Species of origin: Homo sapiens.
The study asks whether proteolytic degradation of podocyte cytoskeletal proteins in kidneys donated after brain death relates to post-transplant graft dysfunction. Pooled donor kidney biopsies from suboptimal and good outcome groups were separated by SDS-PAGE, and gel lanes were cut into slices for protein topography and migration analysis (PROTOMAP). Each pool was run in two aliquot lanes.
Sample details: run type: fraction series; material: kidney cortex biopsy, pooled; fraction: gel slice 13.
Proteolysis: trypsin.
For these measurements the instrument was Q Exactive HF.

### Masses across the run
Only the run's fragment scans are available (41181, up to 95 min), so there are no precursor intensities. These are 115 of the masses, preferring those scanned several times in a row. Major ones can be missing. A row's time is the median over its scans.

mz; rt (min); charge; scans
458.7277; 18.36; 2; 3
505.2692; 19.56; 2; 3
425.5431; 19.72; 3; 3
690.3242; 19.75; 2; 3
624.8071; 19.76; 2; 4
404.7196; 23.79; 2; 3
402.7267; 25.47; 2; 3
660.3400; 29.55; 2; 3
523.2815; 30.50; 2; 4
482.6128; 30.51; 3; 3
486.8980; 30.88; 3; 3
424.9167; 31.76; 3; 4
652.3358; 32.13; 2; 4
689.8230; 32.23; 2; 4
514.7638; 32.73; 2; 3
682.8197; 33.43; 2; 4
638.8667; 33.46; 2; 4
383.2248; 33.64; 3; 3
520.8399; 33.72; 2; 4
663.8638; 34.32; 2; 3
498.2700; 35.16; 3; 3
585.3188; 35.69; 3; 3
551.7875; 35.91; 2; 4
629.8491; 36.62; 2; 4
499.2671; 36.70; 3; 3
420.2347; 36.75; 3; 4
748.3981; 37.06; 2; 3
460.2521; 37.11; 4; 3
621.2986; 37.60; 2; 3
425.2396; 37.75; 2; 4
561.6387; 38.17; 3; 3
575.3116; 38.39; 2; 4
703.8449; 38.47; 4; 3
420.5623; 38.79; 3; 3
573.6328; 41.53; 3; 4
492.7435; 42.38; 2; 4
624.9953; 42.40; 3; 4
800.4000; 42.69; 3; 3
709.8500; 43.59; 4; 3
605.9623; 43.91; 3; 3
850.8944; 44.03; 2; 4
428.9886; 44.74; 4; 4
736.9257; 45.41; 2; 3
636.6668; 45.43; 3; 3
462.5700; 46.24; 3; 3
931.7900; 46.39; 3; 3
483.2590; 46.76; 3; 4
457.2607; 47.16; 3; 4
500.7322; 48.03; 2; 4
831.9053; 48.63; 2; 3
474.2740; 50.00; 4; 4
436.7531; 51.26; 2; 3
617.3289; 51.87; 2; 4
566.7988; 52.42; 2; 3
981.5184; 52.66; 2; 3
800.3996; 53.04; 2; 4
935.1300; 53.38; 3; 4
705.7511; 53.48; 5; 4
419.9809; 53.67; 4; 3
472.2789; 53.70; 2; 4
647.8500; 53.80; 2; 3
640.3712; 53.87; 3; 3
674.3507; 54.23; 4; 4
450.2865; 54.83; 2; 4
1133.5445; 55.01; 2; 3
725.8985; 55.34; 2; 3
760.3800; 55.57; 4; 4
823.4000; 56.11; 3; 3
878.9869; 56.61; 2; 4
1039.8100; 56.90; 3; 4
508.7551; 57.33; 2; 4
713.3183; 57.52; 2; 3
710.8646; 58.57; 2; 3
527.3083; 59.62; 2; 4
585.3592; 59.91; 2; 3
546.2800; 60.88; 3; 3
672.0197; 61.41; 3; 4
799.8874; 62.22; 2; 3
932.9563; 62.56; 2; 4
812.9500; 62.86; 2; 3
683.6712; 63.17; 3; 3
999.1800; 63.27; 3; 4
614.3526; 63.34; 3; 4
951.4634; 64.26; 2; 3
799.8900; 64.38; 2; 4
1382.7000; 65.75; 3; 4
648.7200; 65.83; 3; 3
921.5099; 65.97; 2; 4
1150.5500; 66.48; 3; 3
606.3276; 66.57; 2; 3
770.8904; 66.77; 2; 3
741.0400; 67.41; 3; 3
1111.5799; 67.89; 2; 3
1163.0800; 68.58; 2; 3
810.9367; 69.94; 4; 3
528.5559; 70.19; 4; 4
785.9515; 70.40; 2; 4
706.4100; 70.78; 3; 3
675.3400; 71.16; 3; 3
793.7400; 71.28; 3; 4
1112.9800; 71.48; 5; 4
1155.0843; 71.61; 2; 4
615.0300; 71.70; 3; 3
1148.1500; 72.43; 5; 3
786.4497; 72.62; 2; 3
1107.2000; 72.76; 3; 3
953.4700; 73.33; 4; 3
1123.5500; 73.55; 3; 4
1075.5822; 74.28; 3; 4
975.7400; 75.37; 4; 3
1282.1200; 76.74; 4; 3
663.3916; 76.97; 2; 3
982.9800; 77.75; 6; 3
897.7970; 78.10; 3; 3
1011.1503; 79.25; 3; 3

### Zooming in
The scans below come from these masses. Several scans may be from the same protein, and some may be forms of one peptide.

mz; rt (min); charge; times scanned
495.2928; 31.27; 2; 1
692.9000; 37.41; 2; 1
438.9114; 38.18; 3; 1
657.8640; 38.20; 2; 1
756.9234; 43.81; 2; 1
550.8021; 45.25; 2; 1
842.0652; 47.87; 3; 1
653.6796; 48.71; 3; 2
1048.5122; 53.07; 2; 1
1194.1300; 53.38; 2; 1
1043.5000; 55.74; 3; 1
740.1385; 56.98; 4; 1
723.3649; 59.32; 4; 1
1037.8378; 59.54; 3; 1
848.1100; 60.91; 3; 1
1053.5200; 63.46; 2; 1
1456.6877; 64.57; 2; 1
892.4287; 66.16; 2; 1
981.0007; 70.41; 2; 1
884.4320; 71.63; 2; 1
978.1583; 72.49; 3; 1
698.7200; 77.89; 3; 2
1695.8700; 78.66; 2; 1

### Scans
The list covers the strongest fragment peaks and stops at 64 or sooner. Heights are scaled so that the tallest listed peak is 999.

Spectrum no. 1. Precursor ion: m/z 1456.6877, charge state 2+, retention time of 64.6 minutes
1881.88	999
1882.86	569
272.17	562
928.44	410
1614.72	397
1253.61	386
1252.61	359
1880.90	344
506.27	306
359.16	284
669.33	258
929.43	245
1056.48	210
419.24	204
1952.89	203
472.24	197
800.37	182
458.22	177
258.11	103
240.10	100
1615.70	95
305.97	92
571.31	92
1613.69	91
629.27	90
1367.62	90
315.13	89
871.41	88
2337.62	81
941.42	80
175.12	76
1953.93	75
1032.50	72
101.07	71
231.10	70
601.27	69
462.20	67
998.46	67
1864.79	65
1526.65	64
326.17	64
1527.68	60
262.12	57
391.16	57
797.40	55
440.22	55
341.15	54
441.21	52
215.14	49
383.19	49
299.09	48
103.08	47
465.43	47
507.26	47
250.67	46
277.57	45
What each peak is: [(175.12, "y1 +R"), (272.17, "y2 +P"), (419.24, "y3 +F"), (506.27, "y4 +S"), (669.33, "y5 +Y"), (800.37, "y6 +M"), (871.41, "y7 +A"), (928.44, "y8 +G"), (1056.48, "y9 +Q"), (1252.61, "y11 +PV"), (1880.90, "y17"), (215.14, "b2 +LT"), (472.24, "b4 +EQ"), (571.31, "b5 +V"), (1032.50, "b9"), (326.17, "b3-H2O"), (315.13, "int(NEA)"), (341.15, "int(TEQ-H2O)"), (359.16, "int(TEQ)"), (391.16, "int(FNE)"), (458.22, "int(TEQV)"), (462.20, "int(FNEA)"), (629.27, "int(PGISC(+57.02)N)"), (101.07, "immonium Q"), (1253.61, "y11 iso1")]
Putative peptide: LTEQVFNEAPGISC(+57.02)NPVQGAMYSFPR [0.99]
From: Alanine aminotransferase 1 (GPT, P24298)

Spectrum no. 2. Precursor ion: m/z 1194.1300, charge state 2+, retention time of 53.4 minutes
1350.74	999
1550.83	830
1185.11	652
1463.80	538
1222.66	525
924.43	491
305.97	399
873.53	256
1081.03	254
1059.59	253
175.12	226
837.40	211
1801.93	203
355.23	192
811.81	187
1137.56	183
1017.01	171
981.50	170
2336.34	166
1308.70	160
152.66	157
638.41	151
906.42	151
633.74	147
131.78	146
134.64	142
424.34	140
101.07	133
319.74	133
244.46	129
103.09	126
What each peak is: [(175.12, "y1 +R"), (873.53, "y8"), (1059.59, "y10 +SV"), (1222.66, "y11 +Y"), (1350.74, "y13 +GA"), (1463.80, "y14 +L"), (1550.83, "y15 +S"), (1801.93, "y18 +GGH"), (981.50, "y19^2+ +C(+57.02)"), (1017.01, "y20^2+ +A"), (1081.03, "y21^2+ +Q"), (1137.56, "y22^2+ +L"), (355.23, "b3 +ILQ"), (837.40, "b8"), (924.43, "b9 +S"), (906.42, "b9-H2O"), (1185.11, "p-H2O^2+"), (101.07, "immonium Q")]
Putative peptide: ILQAC(+57.02)GGHSLGAYSVSSGIQLIR [0.90]
From: Alanine aminotransferase 1 (GPT, P24298)

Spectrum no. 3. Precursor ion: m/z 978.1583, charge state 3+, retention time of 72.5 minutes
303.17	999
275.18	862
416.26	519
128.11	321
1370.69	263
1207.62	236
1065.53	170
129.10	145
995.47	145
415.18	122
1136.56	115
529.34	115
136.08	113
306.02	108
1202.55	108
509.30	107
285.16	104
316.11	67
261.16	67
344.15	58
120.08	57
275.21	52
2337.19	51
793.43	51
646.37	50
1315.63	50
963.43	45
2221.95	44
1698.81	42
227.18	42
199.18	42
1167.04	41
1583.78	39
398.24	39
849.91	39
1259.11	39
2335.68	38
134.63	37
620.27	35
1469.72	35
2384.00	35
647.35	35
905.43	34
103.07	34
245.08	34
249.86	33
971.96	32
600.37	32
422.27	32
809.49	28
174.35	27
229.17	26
What each peak is: [(275.21, "y2 +KK"), (422.27, "y3 +F"), (509.30, "y4 +S"), (646.37, "y5 +H"), (793.43, "y6 +F"), (1065.53, "y9 +GSQ"), (1136.56, "y10 +A"), (1207.62, "y11 +A"), (1370.69, "y12 +Y"), (1583.78, "y14 +NV"), (1698.81, "y15 +D"), (849.91, "y15^2+"), (995.47, "y17^2+ +YQ"), (1167.04, "y20^2+ +DEV"), (1202.55, "y21^2+ +A"), (1259.11, "y22^2+ +L"), (1315.63, "y23^2+ +L"), (303.17, "b2 +(+42.01)-LF"), (416.26, "b3 +L"), (529.34, "b4 +L"), (600.37, "b5 +A"), (129.10, "y1-H2O"), (905.43, "y16-NH3^2+"), (285.16, "b2-H2O"), (398.24, "b3-H2O"), (128.11, "a1"), (275.18, "a2"), (199.18, "int(LL-CO)"), (227.18, "int(LL)"), (245.08, "int(DE)"), (261.16, "int(FL)"), (316.11, "int(ADE)"), (344.15, "int(DEV)"), (415.18, "int(ADEV)"), (120.08, "immonium F"), (136.08, "immonium Y")]
Putative peptide: (+42.01)-LFLLADEVYQDNVYAAGSQFHSFKK [0.80]
From: Alanine aminotransferase 1 (GPT, P24298), if the peptide is right

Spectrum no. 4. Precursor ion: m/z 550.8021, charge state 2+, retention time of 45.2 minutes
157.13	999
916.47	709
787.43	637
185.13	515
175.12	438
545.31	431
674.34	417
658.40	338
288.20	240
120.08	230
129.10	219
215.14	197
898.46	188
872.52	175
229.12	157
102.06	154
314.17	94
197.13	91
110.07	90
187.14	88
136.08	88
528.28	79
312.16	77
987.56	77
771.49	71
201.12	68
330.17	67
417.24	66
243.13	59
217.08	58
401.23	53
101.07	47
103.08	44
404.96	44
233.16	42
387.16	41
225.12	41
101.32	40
What each peak is: [(175.12, "y1 +R"), (288.20, "y2 +L"), (417.24, "y3 +E"), (545.31, "y4 +Q"), (674.34, "y5 +E"), (787.43, "y6 +L"), (916.47, "y7 +E"), (185.13, "b2 +AL"), (314.17, "b3 +E"), (528.28, "y4-NH3"), (898.46, "y7-H2O"), (157.13, "a2"), (215.14, "int(LE-CO)"), (225.12, "int(LE-H2O)"), (243.13, "int(LE)"), (101.07, "immonium Q"), (102.06, "immonium E")]
Putative peptide: ALELEQELR [0.99]
From: Alanine aminotransferase 1 (GPT, P24298)

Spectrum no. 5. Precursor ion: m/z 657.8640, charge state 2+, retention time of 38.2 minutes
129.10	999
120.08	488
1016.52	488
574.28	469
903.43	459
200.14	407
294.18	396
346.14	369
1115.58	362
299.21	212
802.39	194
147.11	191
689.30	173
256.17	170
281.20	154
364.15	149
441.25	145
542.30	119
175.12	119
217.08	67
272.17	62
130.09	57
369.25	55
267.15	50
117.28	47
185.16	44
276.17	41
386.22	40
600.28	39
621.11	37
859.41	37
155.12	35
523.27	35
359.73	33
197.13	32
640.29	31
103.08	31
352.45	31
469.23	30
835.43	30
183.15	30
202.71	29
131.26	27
What each peak is: [(175.12, "y1 +R"), (272.17, "y2 +P"), (386.22, "y3 +N"), (574.28, "y5 +GM"), (689.30, "y6 +D"), (802.39, "y7 +L"), (903.43, "y8 +T"), (1016.52, "y9 +L"), (1115.58, "y10 +V"), (200.14, "b2 +AK"), (299.21, "b3 +V"), (281.20, "b3-H2O")]
Putative peptide: AKVLTLDGMNPR [0.99]
From: Alanine aminotransferase 1 (GPT, P24298)

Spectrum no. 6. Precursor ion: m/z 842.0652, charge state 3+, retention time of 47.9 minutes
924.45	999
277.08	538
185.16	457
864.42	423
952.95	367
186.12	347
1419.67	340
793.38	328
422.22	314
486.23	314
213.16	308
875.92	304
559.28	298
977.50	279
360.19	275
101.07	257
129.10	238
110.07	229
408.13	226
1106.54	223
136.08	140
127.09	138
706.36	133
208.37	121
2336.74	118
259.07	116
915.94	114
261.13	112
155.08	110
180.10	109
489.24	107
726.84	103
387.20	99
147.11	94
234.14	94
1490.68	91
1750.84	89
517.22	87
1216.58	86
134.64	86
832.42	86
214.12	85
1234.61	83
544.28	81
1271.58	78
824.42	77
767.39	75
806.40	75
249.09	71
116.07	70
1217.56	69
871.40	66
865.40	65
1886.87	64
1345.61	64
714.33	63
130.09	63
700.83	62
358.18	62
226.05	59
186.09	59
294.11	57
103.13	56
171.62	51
What each peak is: [(147.11, "y1 +K"), (234.14, "y2 +S"), (422.22, "y4 +ST"), (559.28, "y5 +H"), (706.36, "y6 +F"), (793.38, "y7 +S"), (864.42, "y8 +A"), (977.50, "y9 +L"), (1106.54, "y10 +E"), (1234.61, "y11 +Q"), (1419.67, "y13 +GQ"), (1750.84, "y16 +PYA"), (875.92, "y16^2+"), (924.45, "y17^2+ +P"), (952.95, "y18^2+ +G"), (213.16, "b2 +VL"), (360.19, "b3 +M(+15.99)"), (489.24, "b4 +E"), (871.40, "b8"), (129.10, "y1-H2O"), (130.09, "y1-NH3"), (1216.58, "y11-H2O"), (1217.56, "y11-NH3"), (915.94, "y17-NH3^2+"), (185.16, "a2"), (127.09, "int(GP-CO)"), (155.08, "int(GP)"), (186.09, "int(GQ)"), (249.09, "int(M(+15.99)E-CO)"), (259.07, "int(M(+15.99)E-H2O)"), (261.13, "int(LM(+15.99))"), (277.08, "int(M(+15.99)E)"), (358.18, "int(PPY)"), (408.13, "int(M(+15.99)EM)"), (486.23, "int(PPYAG)"), (101.07, "immonium Q"), (110.07, "immonium H"), (136.08, "immonium Y")]
Putative peptide: VLM(+15.99)EMGPPYAGQQELASFHSTSK [0.99]
From: Alanine aminotransferase 1 (GPT, P24298)

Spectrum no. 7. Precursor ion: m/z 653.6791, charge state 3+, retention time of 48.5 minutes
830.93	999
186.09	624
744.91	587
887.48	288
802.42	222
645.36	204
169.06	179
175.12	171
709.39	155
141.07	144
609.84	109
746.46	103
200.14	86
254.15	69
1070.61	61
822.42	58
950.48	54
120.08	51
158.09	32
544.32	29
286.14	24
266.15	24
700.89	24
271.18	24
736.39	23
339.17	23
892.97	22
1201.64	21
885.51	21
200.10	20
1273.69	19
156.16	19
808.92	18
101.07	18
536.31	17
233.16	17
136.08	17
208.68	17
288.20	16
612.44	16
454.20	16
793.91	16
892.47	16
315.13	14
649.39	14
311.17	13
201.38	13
What each peak is: [(175.12, "y1 +R"), (288.20, "y2 +L"), (536.31, "y4 +TF"), (746.46, "y6 +PI"), (544.32, "y9^2+ +GQR"), (609.84, "y10^2+ +M"), (645.36, "y11^2+ +A"), (709.39, "y12^2+ +Q"), (744.91, "y13^2+ +A"), (802.42, "y14^2+ +D"), (830.93, "y15^2+ +G"), (887.48, "y16^2+ +I"), (186.09, "b2 +AN"), (892.97, "b17^2+"), (1070.61, "y9-NH3"), (736.39, "y13-NH3^2+"), (793.91, "y14-NH3^2+"), (822.42, "y15-NH3^2+"), (169.06, "b2-NH3"), (339.17, "b4-NH3"), (454.20, "b5-NH3"), (158.09, "a2"), (271.18, "a3"), (200.10, "int(AQ)"), (286.14, "int(IGD)"), (101.07, "immonium Q"), (120.08, "immonium F")]
Putative peptide: ANIGDAQAMGQRPITFLR [0.99]
From: Alanine aminotransferase 1 (GPT, P24298)

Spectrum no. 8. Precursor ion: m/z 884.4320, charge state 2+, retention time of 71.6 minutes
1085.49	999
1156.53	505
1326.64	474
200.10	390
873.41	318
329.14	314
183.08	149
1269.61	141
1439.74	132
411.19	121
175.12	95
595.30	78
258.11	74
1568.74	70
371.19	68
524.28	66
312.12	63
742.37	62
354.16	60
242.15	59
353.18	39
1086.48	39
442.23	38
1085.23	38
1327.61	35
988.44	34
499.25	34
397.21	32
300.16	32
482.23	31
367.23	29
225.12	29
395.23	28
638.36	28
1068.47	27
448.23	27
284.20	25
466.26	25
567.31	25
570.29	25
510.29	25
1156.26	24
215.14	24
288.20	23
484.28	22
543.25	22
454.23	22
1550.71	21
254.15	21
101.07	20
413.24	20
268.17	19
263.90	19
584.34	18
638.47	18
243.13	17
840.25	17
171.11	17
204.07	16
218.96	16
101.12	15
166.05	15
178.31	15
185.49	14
What each peak is: [(175.12, "y1 +R"), (288.20, "y2 +L"), (448.23, "y3 +C(+57.02)"), (595.30, "y4 +F"), (742.37, "y5 +F"), (873.41, "y6 +M"), (988.44, "y7 +D"), (1085.49, "y8 +P"), (543.25, "y8^2+"), (1156.53, "y9 +A"), (1269.61, "y10 +L"), (1326.64, "y11 +G"), (200.10, "b2 +AQ"), (329.14, "b3 +E"), (442.23, "b4 +L"), (499.25, "b5 +G"), (1068.47, "y8-NH3"), (183.08, "b2-NH3"), (312.12, "b3-NH3"), (482.23, "b5-NH3"), (171.11, "int(LG)"), (215.14, "int(EL-CO)"), (225.12, "int(EL-H2O)"), (242.15, "int(GLA)"), (243.13, "int(EL)"), (258.11, "int(QE)"), (284.20, "int(LGL)"), (300.16, "int(ELG)"), (353.18, "int(QEL-H2O)"), (371.19, "int(QEL)"), (397.21, "int(LAPD)"), (413.24, "int(ELGL)"), (101.07, "immonium Q")]
Putative peptide: AQELGLAPDMFFC(+57.02)LR [0.99]
From: Alanine aminotransferase 1 (GPT, P24298)

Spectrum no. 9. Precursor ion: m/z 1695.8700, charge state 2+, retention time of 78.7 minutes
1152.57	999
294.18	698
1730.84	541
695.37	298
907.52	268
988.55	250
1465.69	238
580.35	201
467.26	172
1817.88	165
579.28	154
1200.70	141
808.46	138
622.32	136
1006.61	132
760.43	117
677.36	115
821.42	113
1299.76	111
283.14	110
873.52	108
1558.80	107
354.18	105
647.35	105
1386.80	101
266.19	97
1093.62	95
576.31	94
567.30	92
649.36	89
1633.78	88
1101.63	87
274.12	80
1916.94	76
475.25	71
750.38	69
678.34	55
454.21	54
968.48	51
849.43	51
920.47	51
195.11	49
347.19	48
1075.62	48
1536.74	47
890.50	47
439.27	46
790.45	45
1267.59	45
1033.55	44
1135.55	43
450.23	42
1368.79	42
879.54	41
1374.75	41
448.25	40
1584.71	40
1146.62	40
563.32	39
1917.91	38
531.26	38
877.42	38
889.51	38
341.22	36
What each peak is: [(347.19, "y3 +AEK"), (475.25, "y4 +Q"), (622.32, "y5 +F"), (750.38, "y6 +Q"), (821.42, "y7 +A"), (968.48, "y8 +F"), (1152.57, "y10 +PS"), (1267.59, "y11 +D"), (1465.69, "y13 +PT"), (1536.74, "y14 +A"), (1633.78, "y15 +P"), (1730.84, "y16 +P"), (1817.88, "y17 +S"), (1916.94, "y18 +V"), (1558.80, "y30^2+"), (274.12, "b2 +LC(+57.02)"), (567.30, "b5 +PPV"), (849.43, "b8 +PGQ"), (920.47, "b9 +A"), (1033.55, "b10 +L"), (1146.62, "b11 +L"), (1374.75, "b13 +DL"), (1135.55, "y10-NH3"), (195.11, "int(PP)"), (283.14, "int(PGQ)"), (294.18, "int(PPV)"), (354.18, "int(PGQA)"), (448.25, "int(PPVPG)"), (454.21, "int(C(+57.02)PPV)"), (467.26, "int(PGQAL)"), (531.26, "int(PSFAQ)"), (576.31, "int(PPVPGQ)"), (579.28, "int(PPAPTD)"), (580.35, "int(PGQALL)")]
Putative peptide: LC(+57.02)PPVPGQALLDLVVSPPAPTDPSFAQFQAEK via the M+1 peak [0.99]
From: Alanine aminotransferase 1 (GPT, P24298)

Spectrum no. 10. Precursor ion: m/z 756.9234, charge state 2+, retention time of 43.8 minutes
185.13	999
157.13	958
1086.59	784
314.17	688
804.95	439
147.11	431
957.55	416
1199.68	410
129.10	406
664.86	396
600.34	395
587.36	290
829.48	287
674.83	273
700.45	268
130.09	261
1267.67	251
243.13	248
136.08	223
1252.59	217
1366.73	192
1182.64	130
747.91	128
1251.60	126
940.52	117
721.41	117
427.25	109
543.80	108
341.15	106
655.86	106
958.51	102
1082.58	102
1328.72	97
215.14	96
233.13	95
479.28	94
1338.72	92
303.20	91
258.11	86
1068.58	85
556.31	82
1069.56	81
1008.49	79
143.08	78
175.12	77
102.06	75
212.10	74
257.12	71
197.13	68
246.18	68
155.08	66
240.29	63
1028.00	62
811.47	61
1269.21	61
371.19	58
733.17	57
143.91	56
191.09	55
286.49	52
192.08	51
Compared with scan 4, this peptide measures about 412.24 Da heavier. The peaks in common include that scan's b2 and b3. Shifted by that mass: that scan's y1 to 587.36 (y5 here), y2 to 700.45 (y6 here), y3 to 829.48 (y7 here), y4 to 957.55 (y8 here), y5 to 1086.59 (y9 here).
What each peak is: [(147.11, "y1 +K"), (246.18, "y2 +V"), (303.20, "y3 +G"), (587.36, "y5 +RQ"), (700.45, "y6 +L"), (829.48, "y7 +E"), (957.55, "y8 +Q"), (479.28, "y8^2+"), (1086.59, "y9 +E"), (543.80, "y9^2+"), (1199.68, "y10 +L"), (600.34, "y10^2+"), (1328.72, "y11 +E"), (664.86, "y11^2+"), (721.41, "y12^2+ +L"), (185.13, "b2 +AL"), (314.17, "b3 +E"), (427.25, "b4 +L"), (556.31, "b5 +E"), (1082.58, "b9"), (1267.67, "b11 +QG"), (1366.73, "b12 +V"), (129.10, "y1-H2O"), (130.09, "y1-NH3"), (811.47, "y7-H2O"), (940.52, "y8-NH3"), (1068.58, "y9-H2O"), (1069.56, "y9-NH3"), (1182.64, "y10-NH3"), (655.86, "y11-H2O^2+"), (157.13, "a2"), (747.91, "p-H2O^2+"), (215.14, "int(LE-CO)"), (243.13, "int(LE)"), (258.11, "int(EQ)"), (102.06, "immonium E")]
Putative peptide: ALELEQELRQGVK [0.99]
From: Alanine aminotransferase 1 (GPT, P24298)

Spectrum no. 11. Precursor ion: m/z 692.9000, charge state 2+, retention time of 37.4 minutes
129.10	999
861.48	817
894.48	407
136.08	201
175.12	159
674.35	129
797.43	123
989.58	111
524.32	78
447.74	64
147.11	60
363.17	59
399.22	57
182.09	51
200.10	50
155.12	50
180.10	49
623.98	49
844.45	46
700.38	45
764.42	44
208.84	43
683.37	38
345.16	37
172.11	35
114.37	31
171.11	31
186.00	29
What each peak is: [(175.12, "y1 +R"), (764.42, "y6"), (861.48, "y7 +P"), (989.58, "y8 +K"), (524.32, "b5"), (844.45, "y7-NH3")]
Putative peptide: (-17.03)-QGVKKPFTEVIR [0.90]
From: Alanine aminotransferase 1 (GPT, P24298)

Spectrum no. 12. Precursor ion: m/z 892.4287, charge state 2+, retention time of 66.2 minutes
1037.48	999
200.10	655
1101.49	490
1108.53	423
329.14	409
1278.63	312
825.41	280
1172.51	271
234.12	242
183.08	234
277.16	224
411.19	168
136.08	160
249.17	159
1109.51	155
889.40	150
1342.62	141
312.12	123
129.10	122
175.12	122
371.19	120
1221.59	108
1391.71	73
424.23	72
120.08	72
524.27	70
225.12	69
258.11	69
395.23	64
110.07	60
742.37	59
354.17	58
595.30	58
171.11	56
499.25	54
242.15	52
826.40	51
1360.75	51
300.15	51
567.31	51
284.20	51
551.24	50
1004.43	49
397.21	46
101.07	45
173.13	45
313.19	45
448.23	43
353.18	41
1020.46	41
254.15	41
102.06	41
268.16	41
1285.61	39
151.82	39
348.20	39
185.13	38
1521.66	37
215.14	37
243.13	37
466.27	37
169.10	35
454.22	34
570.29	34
Relative to scan 8, the neutral mass is about 15.99 Da heavier. Shared peaks include that scan's b2, b3, b5, y1, y3, y4 and y5. Shifted by that mass, divided by the ion's charge: scan 8's y6 to 889.40, y7 to 1004.43, y8 to 1101.49, y8^2+ to 551.24, y9 to 1172.51.
What each peak is: [(175.12, "y1 +R"), (448.23, "y3 +C(+57.02)L"), (595.30, "y4 +F"), (742.37, "y5 +F"), (889.40, "y6 +M(+15.99)"), (1004.43, "y7 +D"), (1101.49, "y8 +P"), (551.24, "y8^2+"), (1172.51, "y9 +A"), (1285.61, "y10 +L"), (1342.62, "y11 +G"), (200.10, "b2 +AQ"), (329.14, "b3 +E"), (499.25, "b5 +LG"), (825.41, "y6-CH4SO"), (1037.48, "y8-CH4SO"), (1108.53, "y9-CH4SO"), (1278.63, "y11-CH4SO"), (1391.71, "y12-CH4SO"), (183.08, "b2-NH3"), (312.12, "b3-NH3"), (242.15, "int(GLA)"), (284.20, "int(LGL)"), (300.15, "int(ELG)"), (353.18, "int(QEL-H2O)"), (371.19, "int(QEL)"), (397.21, "int(LAPD)"), (101.07, "immonium Q"), (102.06, "immonium E"), (120.08, "immonium F")]
Putative peptide: AQELGLAPDM(+15.99)FFC(+57.02)LR [0.99]
From: Alanine aminotransferase 1 (GPT, P24298)

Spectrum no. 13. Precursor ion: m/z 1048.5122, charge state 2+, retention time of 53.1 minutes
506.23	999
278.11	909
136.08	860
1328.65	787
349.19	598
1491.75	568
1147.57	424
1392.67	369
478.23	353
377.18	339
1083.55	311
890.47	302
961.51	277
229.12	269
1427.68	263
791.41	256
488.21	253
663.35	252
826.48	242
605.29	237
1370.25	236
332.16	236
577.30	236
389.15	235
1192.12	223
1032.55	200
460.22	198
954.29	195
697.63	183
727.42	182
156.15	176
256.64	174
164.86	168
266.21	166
What each peak is: [(663.35, "y5"), (791.41, "y6 +Q"), (890.47, "y7 +V"), (961.51, "y8 +A"), (1032.55, "y9 +A"), (1147.57, "y10 +D"), (1392.67, "y12 +NM"), (1491.75, "y13 +V"), (278.11, "b3 +GGY"), (377.18, "b4 +V"), (506.23, "b5 +E"), (605.29, "b6 +V"), (826.48, "y7-CH4SO"), (488.21, "b5-H2O"), (349.19, "a4"), (478.23, "a5"), (577.30, "a6"), (229.12, "int(VE)"), (389.15, "int(MDAA)"), (136.08, "immonium Y")]
Putative peptide: GGYVEVVNMDAAVQQQM(+15.99)LK [0.99]
From: Alanine aminotransferase 1 (GPT, P24298)

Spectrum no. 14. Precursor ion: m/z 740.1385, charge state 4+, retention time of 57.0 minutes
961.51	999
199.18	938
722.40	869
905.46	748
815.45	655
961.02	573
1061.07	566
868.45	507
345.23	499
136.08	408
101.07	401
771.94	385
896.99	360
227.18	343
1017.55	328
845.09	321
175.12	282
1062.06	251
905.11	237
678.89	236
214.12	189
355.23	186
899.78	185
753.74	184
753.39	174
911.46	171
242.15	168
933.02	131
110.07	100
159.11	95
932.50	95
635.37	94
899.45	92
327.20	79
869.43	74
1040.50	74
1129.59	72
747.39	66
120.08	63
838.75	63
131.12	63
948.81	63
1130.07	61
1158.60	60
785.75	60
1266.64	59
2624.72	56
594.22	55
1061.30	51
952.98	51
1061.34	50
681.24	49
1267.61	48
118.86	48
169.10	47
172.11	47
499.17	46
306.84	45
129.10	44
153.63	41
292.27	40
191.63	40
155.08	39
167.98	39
Compared with scan 2, the neutral mass is about 570.28 Da heavier. Recurring here: that scan's b3 and y1. Shifted by that mass, divided by the ion's charge: scan 2's y19^2+ to 1266.64 (y24^2+ here).
What each peak is: [(175.12, "y1 +R"), (345.23, "y3 +VA"), (635.37, "y11^2+"), (678.89, "y12^2+ +S"), (722.40, "y13^2+ +S"), (771.94, "y14^2+ +V"), (815.45, "y15^2+ +S"), (896.99, "y16^2+ +Y"), (932.50, "y17^2+ +A"), (961.02, "y18^2+ +G"), (1017.55, "y19^2+ +L"), (1061.07, "y20^2+ +S"), (1129.59, "y21^2+ +H"), (753.39, "y21^3+"), (1266.64, "y24^2+ +C(+57.02)GG"), (868.45, "y25^3+ +A"), (948.81, "y27^3+ +LQ"), (227.18, "b2 +IL"), (355.23, "b3 +Q"), (199.18, "a2"), (242.15, "int(LQ)"), (101.07, "immonium Q"), (110.07, "immonium H"), (136.08, "immonium Y")]
Putative peptide: ILQAC(+57.02)GGHSLGAYSVSSGIQLIREDVAR [0.99]
From: Alanine aminotransferase 1 (GPT, P24298)

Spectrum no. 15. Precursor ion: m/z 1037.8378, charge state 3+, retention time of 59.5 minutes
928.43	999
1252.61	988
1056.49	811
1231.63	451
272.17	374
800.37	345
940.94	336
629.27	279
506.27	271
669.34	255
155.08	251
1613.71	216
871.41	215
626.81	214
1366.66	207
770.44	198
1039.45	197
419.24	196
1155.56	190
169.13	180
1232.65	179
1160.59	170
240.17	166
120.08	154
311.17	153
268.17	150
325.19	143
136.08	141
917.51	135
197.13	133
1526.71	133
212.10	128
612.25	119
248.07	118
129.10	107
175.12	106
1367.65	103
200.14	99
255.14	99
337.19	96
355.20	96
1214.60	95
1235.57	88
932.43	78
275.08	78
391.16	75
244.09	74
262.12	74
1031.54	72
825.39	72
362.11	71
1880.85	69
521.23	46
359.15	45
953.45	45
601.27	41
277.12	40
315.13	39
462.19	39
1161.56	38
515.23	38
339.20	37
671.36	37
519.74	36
Relative to scan 1, the neutral mass is about 199.13 Da heavier. Recurring here: that scan's y3, y4, y5, y6, y7, y8, y9 and y11. Shifted by that mass: that scan's b4 to 671.36 (b6 here), b5 to 770.44 (b7 here), b9 to 1231.63 (b11 here).
What each peak is: [(175.12, "y1 +R"), (272.17, "y2 +P"), (419.24, "y3 +F"), (506.27, "y4 +S"), (669.34, "y5 +Y"), (800.37, "y6 +M"), (871.41, "y7 +A"), (928.43, "y8 +G"), (1056.49, "y9 +Q"), (1155.56, "y10 +V"), (1252.61, "y11 +P"), (626.81, "y11^2+"), (1366.66, "y12 +N"), (1526.71, "y13 +C(+57.02)"), (1613.71, "y14 +S"), (940.94, "y17^2+ +PGI"), (200.14, "b2 +AK"), (671.36, "b6"), (770.44, "b7 +V"), (917.51, "b8 +F"), (1031.54, "b9 +N"), (1160.59, "b10 +E"), (1231.63, "b11 +A"), (255.14, "y2-NH3"), (1039.45, "y9-NH3"), (519.74, "y9-H2O^2+"), (1235.57, "y11-NH3"), (932.43, "y17-NH3^2+"), (1214.60, "b11-NH3"), (155.08, "int(PG)"), (169.13, "int(PV-CO)"), (197.13, "int(PV)"), (212.10, "int(NP)"), (244.09, "int(NE)"), (248.07, "int(SC(+57.02))"), (262.12, "int(FN)"), (268.17, "int(PGI)"), (275.08, "int(C(+57.02)N)"), (311.17, "int(NPV)"), (315.13, "int(NEA)"), (325.19, "int(PVQ)"), (339.20, "int(APGI)"), (355.20, "int(PGIS)"), (359.15, "int(TEQ)"), (362.11, "int(SC(+57.02)N)"), (391.16, "int(FNE)"), (462.19, "int(FNEA)"), (515.23, "int(PGISC(+57.02))"), (629.27, "int(PGISC(+57.02)N)"), (120.08, "immonium F"), (136.08, "immonium Y")]
Putative peptide: AKLTEQVFNEAPGISC(+57.02)NPVQGAMYSFPR [0.99]
From: Alanine aminotransferase 1 (GPT, P24298)

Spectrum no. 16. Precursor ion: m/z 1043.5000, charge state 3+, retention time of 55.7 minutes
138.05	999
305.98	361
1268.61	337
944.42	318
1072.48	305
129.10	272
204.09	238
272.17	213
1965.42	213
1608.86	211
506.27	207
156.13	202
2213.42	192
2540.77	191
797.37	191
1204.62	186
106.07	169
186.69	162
What each peak is: [(272.17, "y2 +PR"), (506.27, "y4 +SF"), (944.42, "y8"), (1072.48, "y9 +Q"), (1268.61, "y11 +PV")]
Putative peptide: AKLTEQVFNEAPGISC(+57.02)NPVQGAM(+15.99)YSFPR via the M+1 peak [0.20] or AKLTEQVFN(+0.98)EAPGISC(+57.02)NPVQGAM(+15.99)YSFPR [0.20] or AKLTEQVFNEAPGISC(+57.02)N(+0.98)PVQGAM(+15.99)YSFPR [0.15]
The extra dalton could be deamidation or an isotope peak.
From: Alanine aminotransferase 1 (GPT, P24298), if the peptide is right

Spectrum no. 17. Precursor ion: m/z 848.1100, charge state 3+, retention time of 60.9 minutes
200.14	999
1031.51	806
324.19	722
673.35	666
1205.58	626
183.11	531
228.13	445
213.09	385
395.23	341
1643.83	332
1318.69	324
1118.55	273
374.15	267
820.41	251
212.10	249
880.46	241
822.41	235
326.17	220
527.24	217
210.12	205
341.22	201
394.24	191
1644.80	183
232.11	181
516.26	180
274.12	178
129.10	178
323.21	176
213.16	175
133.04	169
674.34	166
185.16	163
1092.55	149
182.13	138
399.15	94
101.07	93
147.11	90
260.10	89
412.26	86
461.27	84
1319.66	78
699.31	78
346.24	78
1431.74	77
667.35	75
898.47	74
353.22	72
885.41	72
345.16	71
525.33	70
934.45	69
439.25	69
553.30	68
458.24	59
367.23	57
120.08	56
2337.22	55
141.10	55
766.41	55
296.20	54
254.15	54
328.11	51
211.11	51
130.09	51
What each peak is: [(147.11, "y1 +K"), (346.24, "y3 +AK"), (461.27, "y4 +D"), (673.35, "y6 +PD"), (820.41, "y7 +F"), (934.45, "y8 +N"), (1031.51, "y9 +P"), (516.26, "y9^2+"), (1118.55, "y10 +S"), (1205.58, "y11 +S"), (1318.69, "y12 +L"), (1431.74, "y13 +L"), (1643.83, "y15 +PD"), (822.41, "y15^2+"), (228.13, "b2 +QV"), (341.22, "b3 +L"), (412.26, "b4 +A"), (525.33, "b5 +L"), (898.47, "b8 +C(+57.02)VN"), (129.10, "y1-H2O"), (130.09, "y1-NH3"), (210.12, "b2-H2O"), (211.11, "b2-NH3"), (323.21, "b3-H2O"), (324.19, "b3-NH3"), (394.24, "b4-H2O"), (395.23, "b4-NH3"), (667.35, "b6-H2O"), (880.46, "b8-H2O"), (1092.55, "b10-H2O"), (101.07, "a1"), (200.14, "a2"), (185.16, "int(VL-CO)"), (212.10, "int(NP)"), (213.09, "int(PD)"), (213.16, "int(VL)"), (232.11, "int(C(+57.02)V-CO)"), (260.10, "int(C(+57.02)V)"), (274.12, "int(LC(+57.02))"), (326.17, "int(PDL)"), (328.11, "int(PDD)"), (345.16, "int(ALC(+57.02))"), (374.15, "int(C(+57.02)VN)"), (399.15, "int(PDDA)"), (439.25, "int(PDLL)"), (458.24, "int(LALC(+57.02))"), (527.24, "int(PDDAK)"), (120.08, "immonium F"), (133.04, "immonium C(cam)")]
Putative peptide: QVLALC(+57.02)VNPDLLSSPNFPDDAKK via the M+1 peak [0.99]
From: Alanine aminotransferase 1 (GPT, P24298)

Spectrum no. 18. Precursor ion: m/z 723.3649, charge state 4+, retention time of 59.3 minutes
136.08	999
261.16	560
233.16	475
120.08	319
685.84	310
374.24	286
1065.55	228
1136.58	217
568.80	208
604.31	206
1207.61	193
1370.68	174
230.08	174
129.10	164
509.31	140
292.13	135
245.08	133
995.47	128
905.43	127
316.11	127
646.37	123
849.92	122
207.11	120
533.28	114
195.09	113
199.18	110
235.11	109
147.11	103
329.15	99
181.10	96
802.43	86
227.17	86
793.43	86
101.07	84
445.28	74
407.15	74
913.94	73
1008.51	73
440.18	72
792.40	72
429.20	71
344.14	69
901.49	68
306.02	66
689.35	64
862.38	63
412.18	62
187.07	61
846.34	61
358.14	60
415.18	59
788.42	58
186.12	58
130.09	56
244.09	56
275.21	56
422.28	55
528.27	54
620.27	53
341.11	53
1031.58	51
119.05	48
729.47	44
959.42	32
What each peak is: [(147.11, "y1 +K"), (275.21, "y2 +K"), (422.28, "y3 +F"), (509.31, "y4 +S"), (646.37, "y5 +H"), (793.43, "y6 +F"), (1008.51, "y8 +SQ"), (1065.55, "y9 +G"), (533.28, "y9^2+"), (1136.58, "y10 +A"), (568.80, "y10^2+"), (1207.61, "y11 +A"), (604.31, "y11^2+"), (1370.68, "y12 +Y"), (685.84, "y12^2+"), (792.40, "y14^2+ +NV"), (849.92, "y15^2+ +D"), (913.94, "y16^2+ +Q"), (995.47, "y17^2+ +Y"), (261.16, "b2 +LF"), (374.24, "b3 +L"), (802.43, "b7"), (901.49, "b8 +V"), (129.10, "y1-H2O"), (130.09, "y1-NH3"), (905.43, "y16-NH3^2+"), (233.16, "a2"), (187.07, "int(AD)"), (199.18, "int(LL-CO)"), (207.11, "int(YA-CO)"), (227.17, "int(LL)"), (230.08, "int(DN)"), (235.11, "int(YA)"), (244.09, "int(QD)"), (245.08, "int(DE)"), (292.13, "int(YQ)"), (316.11, "int(ADE)"), (329.15, "int(DNV)"), (344.14, "int(DEV)"), (358.14, "int(QDN)"), (407.15, "int(YQD)"), (415.18, "int(ADEV)"), (429.20, "int(LADE)"), (445.28, "int(FLLA)"), (101.07, "immonium Q"), (120.08, "immonium F"), (136.08, "immonium Y")]
Putative peptide: LFLLADEVYQDNVYAAGSQFHSFKK [0.99]
From: Alanine aminotransferase 1 (GPT, P24298)

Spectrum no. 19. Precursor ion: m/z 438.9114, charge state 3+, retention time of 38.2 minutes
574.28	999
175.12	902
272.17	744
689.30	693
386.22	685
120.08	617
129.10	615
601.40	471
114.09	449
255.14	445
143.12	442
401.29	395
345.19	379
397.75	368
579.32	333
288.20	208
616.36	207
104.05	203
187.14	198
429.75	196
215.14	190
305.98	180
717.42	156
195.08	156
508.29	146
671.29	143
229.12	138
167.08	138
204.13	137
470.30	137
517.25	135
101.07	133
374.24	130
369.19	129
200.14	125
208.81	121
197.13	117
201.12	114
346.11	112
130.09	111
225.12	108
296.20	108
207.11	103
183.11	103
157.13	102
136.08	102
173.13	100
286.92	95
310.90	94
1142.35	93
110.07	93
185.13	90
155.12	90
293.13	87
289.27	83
Same neutral mass as scan 5, in a different charge state and at about the same time. Shared peaks include scan 5's b2, y1, y2, y3, y5 and y6.
What each peak is: [(175.12, "y1 +R"), (272.17, "y2 +P"), (386.22, "y3 +N"), (517.25, "y4 +M"), (574.28, "y5 +G"), (689.30, "y6 +D"), (200.14, "b2 +AK"), (255.14, "y2-NH3"), (369.19, "y3-NH3"), (671.29, "y6-H2O"), (183.11, "b2-NH3"), (104.05, "immonium M")]
Putative peptide: AKVLTLDGMNPR [0.99]
From: Alanine aminotransferase 1 (GPT, P24298)

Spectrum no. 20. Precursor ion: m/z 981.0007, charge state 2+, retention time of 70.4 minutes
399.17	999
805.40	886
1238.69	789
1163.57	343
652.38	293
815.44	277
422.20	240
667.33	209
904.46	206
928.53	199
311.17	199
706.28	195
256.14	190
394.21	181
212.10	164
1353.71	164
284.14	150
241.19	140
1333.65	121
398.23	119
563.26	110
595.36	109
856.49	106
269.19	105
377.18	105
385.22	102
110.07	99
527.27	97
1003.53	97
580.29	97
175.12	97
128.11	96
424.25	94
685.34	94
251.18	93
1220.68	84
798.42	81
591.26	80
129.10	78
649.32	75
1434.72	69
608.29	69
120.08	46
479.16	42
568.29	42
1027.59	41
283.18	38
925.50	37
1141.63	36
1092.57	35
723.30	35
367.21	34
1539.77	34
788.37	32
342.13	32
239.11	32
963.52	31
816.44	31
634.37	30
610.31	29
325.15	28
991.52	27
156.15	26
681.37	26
What each peak is: [(175.12, "y1 +R"), (805.40, "y8"), (904.46, "y9 +V"), (1003.53, "y10 +V"), (1163.57, "y11 +C(+57.02)"), (1333.65, "y13 +GI"), (667.33, "y13^2+"), (1434.72, "y14 +T"), (269.19, "b2 +(+42.01)-LL"), (398.23, "b3 +E"), (527.27, "b4 +E"), (685.34, "b6 +TG"), (798.42, "b7 +I"), (788.37, "y8-NH3"), (251.18, "b2-H2O"), (610.31, "b5-H2O"), (128.11, "a1"), (241.19, "a2"), (120.08, "immonium F")]
Putative peptide: (+42.01)-LLEETGIC(+57.02)VVPGSGFGQR [0.85]
From: Alanine aminotransferase 1 (GPT, P24298) (or a close relative)

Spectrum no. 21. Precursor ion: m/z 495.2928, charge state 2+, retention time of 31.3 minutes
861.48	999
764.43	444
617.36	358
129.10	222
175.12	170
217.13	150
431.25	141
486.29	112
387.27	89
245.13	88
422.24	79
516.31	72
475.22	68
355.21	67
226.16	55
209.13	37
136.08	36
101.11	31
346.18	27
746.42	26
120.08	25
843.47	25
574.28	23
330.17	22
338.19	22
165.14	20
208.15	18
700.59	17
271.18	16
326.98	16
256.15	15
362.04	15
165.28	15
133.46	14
Against scan 11, this peptide measures about 395.21 Da lighter. The peaks in common include scan 11's y1, y6 and y7.
What each peak is: [(175.12, "y1 +R"), (387.27, "y3 +VI"), (516.31, "y4 +E"), (617.36, "y5 +T"), (764.43, "y6 +F"), (861.48, "y7 +P"), (431.25, "y7^2+"), (226.16, "b2 +KP"), (271.18, "y2-NH3"), (746.42, "y6-H2O"), (843.47, "y7-H2O"), (422.24, "y7-H2O^2+"), (208.15, "b2-H2O"), (209.13, "b2-NH3"), (355.21, "b3-H2O"), (101.11, "a1"), (486.29, "p-H2O^2+"), (217.13, "int(PF-CO)"), (245.13, "int(PF)"), (330.17, "int(TEV)"), (346.18, "int(PFT)"), (475.22, "int(PFTE)"), (120.08, "immonium F")]
Putative peptide: KPFTEVIR [0.99]
From: Alanine aminotransferase 1 (GPT, P24298) (or a close relative)

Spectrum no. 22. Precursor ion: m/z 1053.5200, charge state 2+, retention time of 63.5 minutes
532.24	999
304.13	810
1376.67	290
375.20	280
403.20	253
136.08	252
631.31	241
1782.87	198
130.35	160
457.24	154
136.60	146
What each peak is: [(1376.67, "y12"), (304.13, "b3 +(+26.02)-GGY"), (403.20, "b4 +V"), (532.24, "b5 +E"), (631.31, "b6 +V"), (375.20, "a4"), (136.08, "immonium Y")]
Putative peptide: (+26.02)-GGYVEVVNMDAAVQQQMLK [0.40]
From: Alanine aminotransferase 1 (GPT, P24298), if the peptide is right

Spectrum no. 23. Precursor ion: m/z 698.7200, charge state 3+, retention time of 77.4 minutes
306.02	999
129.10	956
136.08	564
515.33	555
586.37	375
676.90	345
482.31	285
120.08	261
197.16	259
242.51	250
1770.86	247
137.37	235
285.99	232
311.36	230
What each peak is: [(129.10, "b2^2+ +KK"), (482.31, "b9^2+")]
Putative peptide: KKNKPKPAAEPSNGIPDSSK via the M+1 peak [0.45] or KKNKPKPAAEPSN(+0.98)GIPDSSK [0.05]
The extra dalton could be deamidation or an isotope peak.
From: Spermatogenesis-associated serine-rich protein 2 (SPATS2, Q86XZ4), if the peptide is right

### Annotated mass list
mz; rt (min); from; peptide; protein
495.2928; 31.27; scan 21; KPFTEVIR; GPT (or a close relative)
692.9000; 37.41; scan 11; (-17.03)-QGVKKPFTEVIR; GPT
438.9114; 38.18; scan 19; AKVLTLDGMNPR; GPT
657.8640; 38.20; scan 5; AKVLTLDGMNPR; GPT
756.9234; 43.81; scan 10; ALELEQELRQGVK; GPT
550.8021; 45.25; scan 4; ALELEQELR; GPT
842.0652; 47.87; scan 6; VLM(+15.99)EMGPPYAGQQELASFHSTSK; GPT
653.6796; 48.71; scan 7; ANIGDAQAMGQRPITFLR; GPT
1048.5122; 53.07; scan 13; GGYVEVVNMDAAVQQQM(+15.99)LK; GPT
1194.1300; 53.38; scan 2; ILQAC(+57.02)GGHSLGAYSVSSGIQLIR; GPT
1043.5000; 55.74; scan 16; AKLTEQVFNEAPGISC(+57.02)NPVQGAM(+15.99)YSFPR via the M+1 peak (only a guess); GPT, if the peptide is right
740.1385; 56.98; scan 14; ILQAC(+57.02)GGHSLGAYSVSSGIQLIREDVAR; GPT
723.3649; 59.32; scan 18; LFLLADEVYQDNVYAAGSQFHSFKK; GPT
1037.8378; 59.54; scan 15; AKLTEQVFNEAPGISC(+57.02)NPVQGAMYSFPR; GPT
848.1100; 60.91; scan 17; QVLALC(+57.02)VNPDLLSSPNFPDDAKK via the M+1 peak; GPT
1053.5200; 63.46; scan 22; (+26.02)-GGYVEVVNMDAAVQQQMLK (only a guess); GPT, if the peptide is right
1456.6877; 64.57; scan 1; LTEQVFNEAPGISC(+57.02)NPVQGAMYSFPR; GPT
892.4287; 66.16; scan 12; AQELGLAPDM(+15.99)FFC(+57.02)LR; GPT
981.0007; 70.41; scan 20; (+42.01)-LLEETGIC(+57.02)VVPGSGFGQR; GPT (or a close relative)
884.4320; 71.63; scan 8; AQELGLAPDMFFC(+57.02)LR; GPT
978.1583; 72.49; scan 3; (+42.01)-LFLLADEVYQDNVYAAGSQFHSFKK (uncertain); GPT, if the peptide is right
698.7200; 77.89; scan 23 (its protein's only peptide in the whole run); KKNKPKPAAEPSNGIPDSSK via the M+1 peak (only a guess); SPATS2, if the peptide is right (rests on one peptide)
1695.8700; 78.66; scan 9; LC(+57.02)PPVPGQALLDLVVSPPAPTDPSFAQFQAEK via the M+1 peak; GPT

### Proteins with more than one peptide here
- Scans 1, 2, 4, 5, 6, 7, 8, 9, 10, 11, 12, 13, 14, 15, 17, 18, 19, 20 and 21: 17 peptides of Alanine aminotransferase 1 (GPT, P24298). These scans cover residues 18-29, 45-106, 111-138, 267-314, 324-342, 348-379, 390-417 and 428-460 of its 496 residues. 2 of the peptides could also come from a close relative. Scans 3, 16 and 22 may belong here too.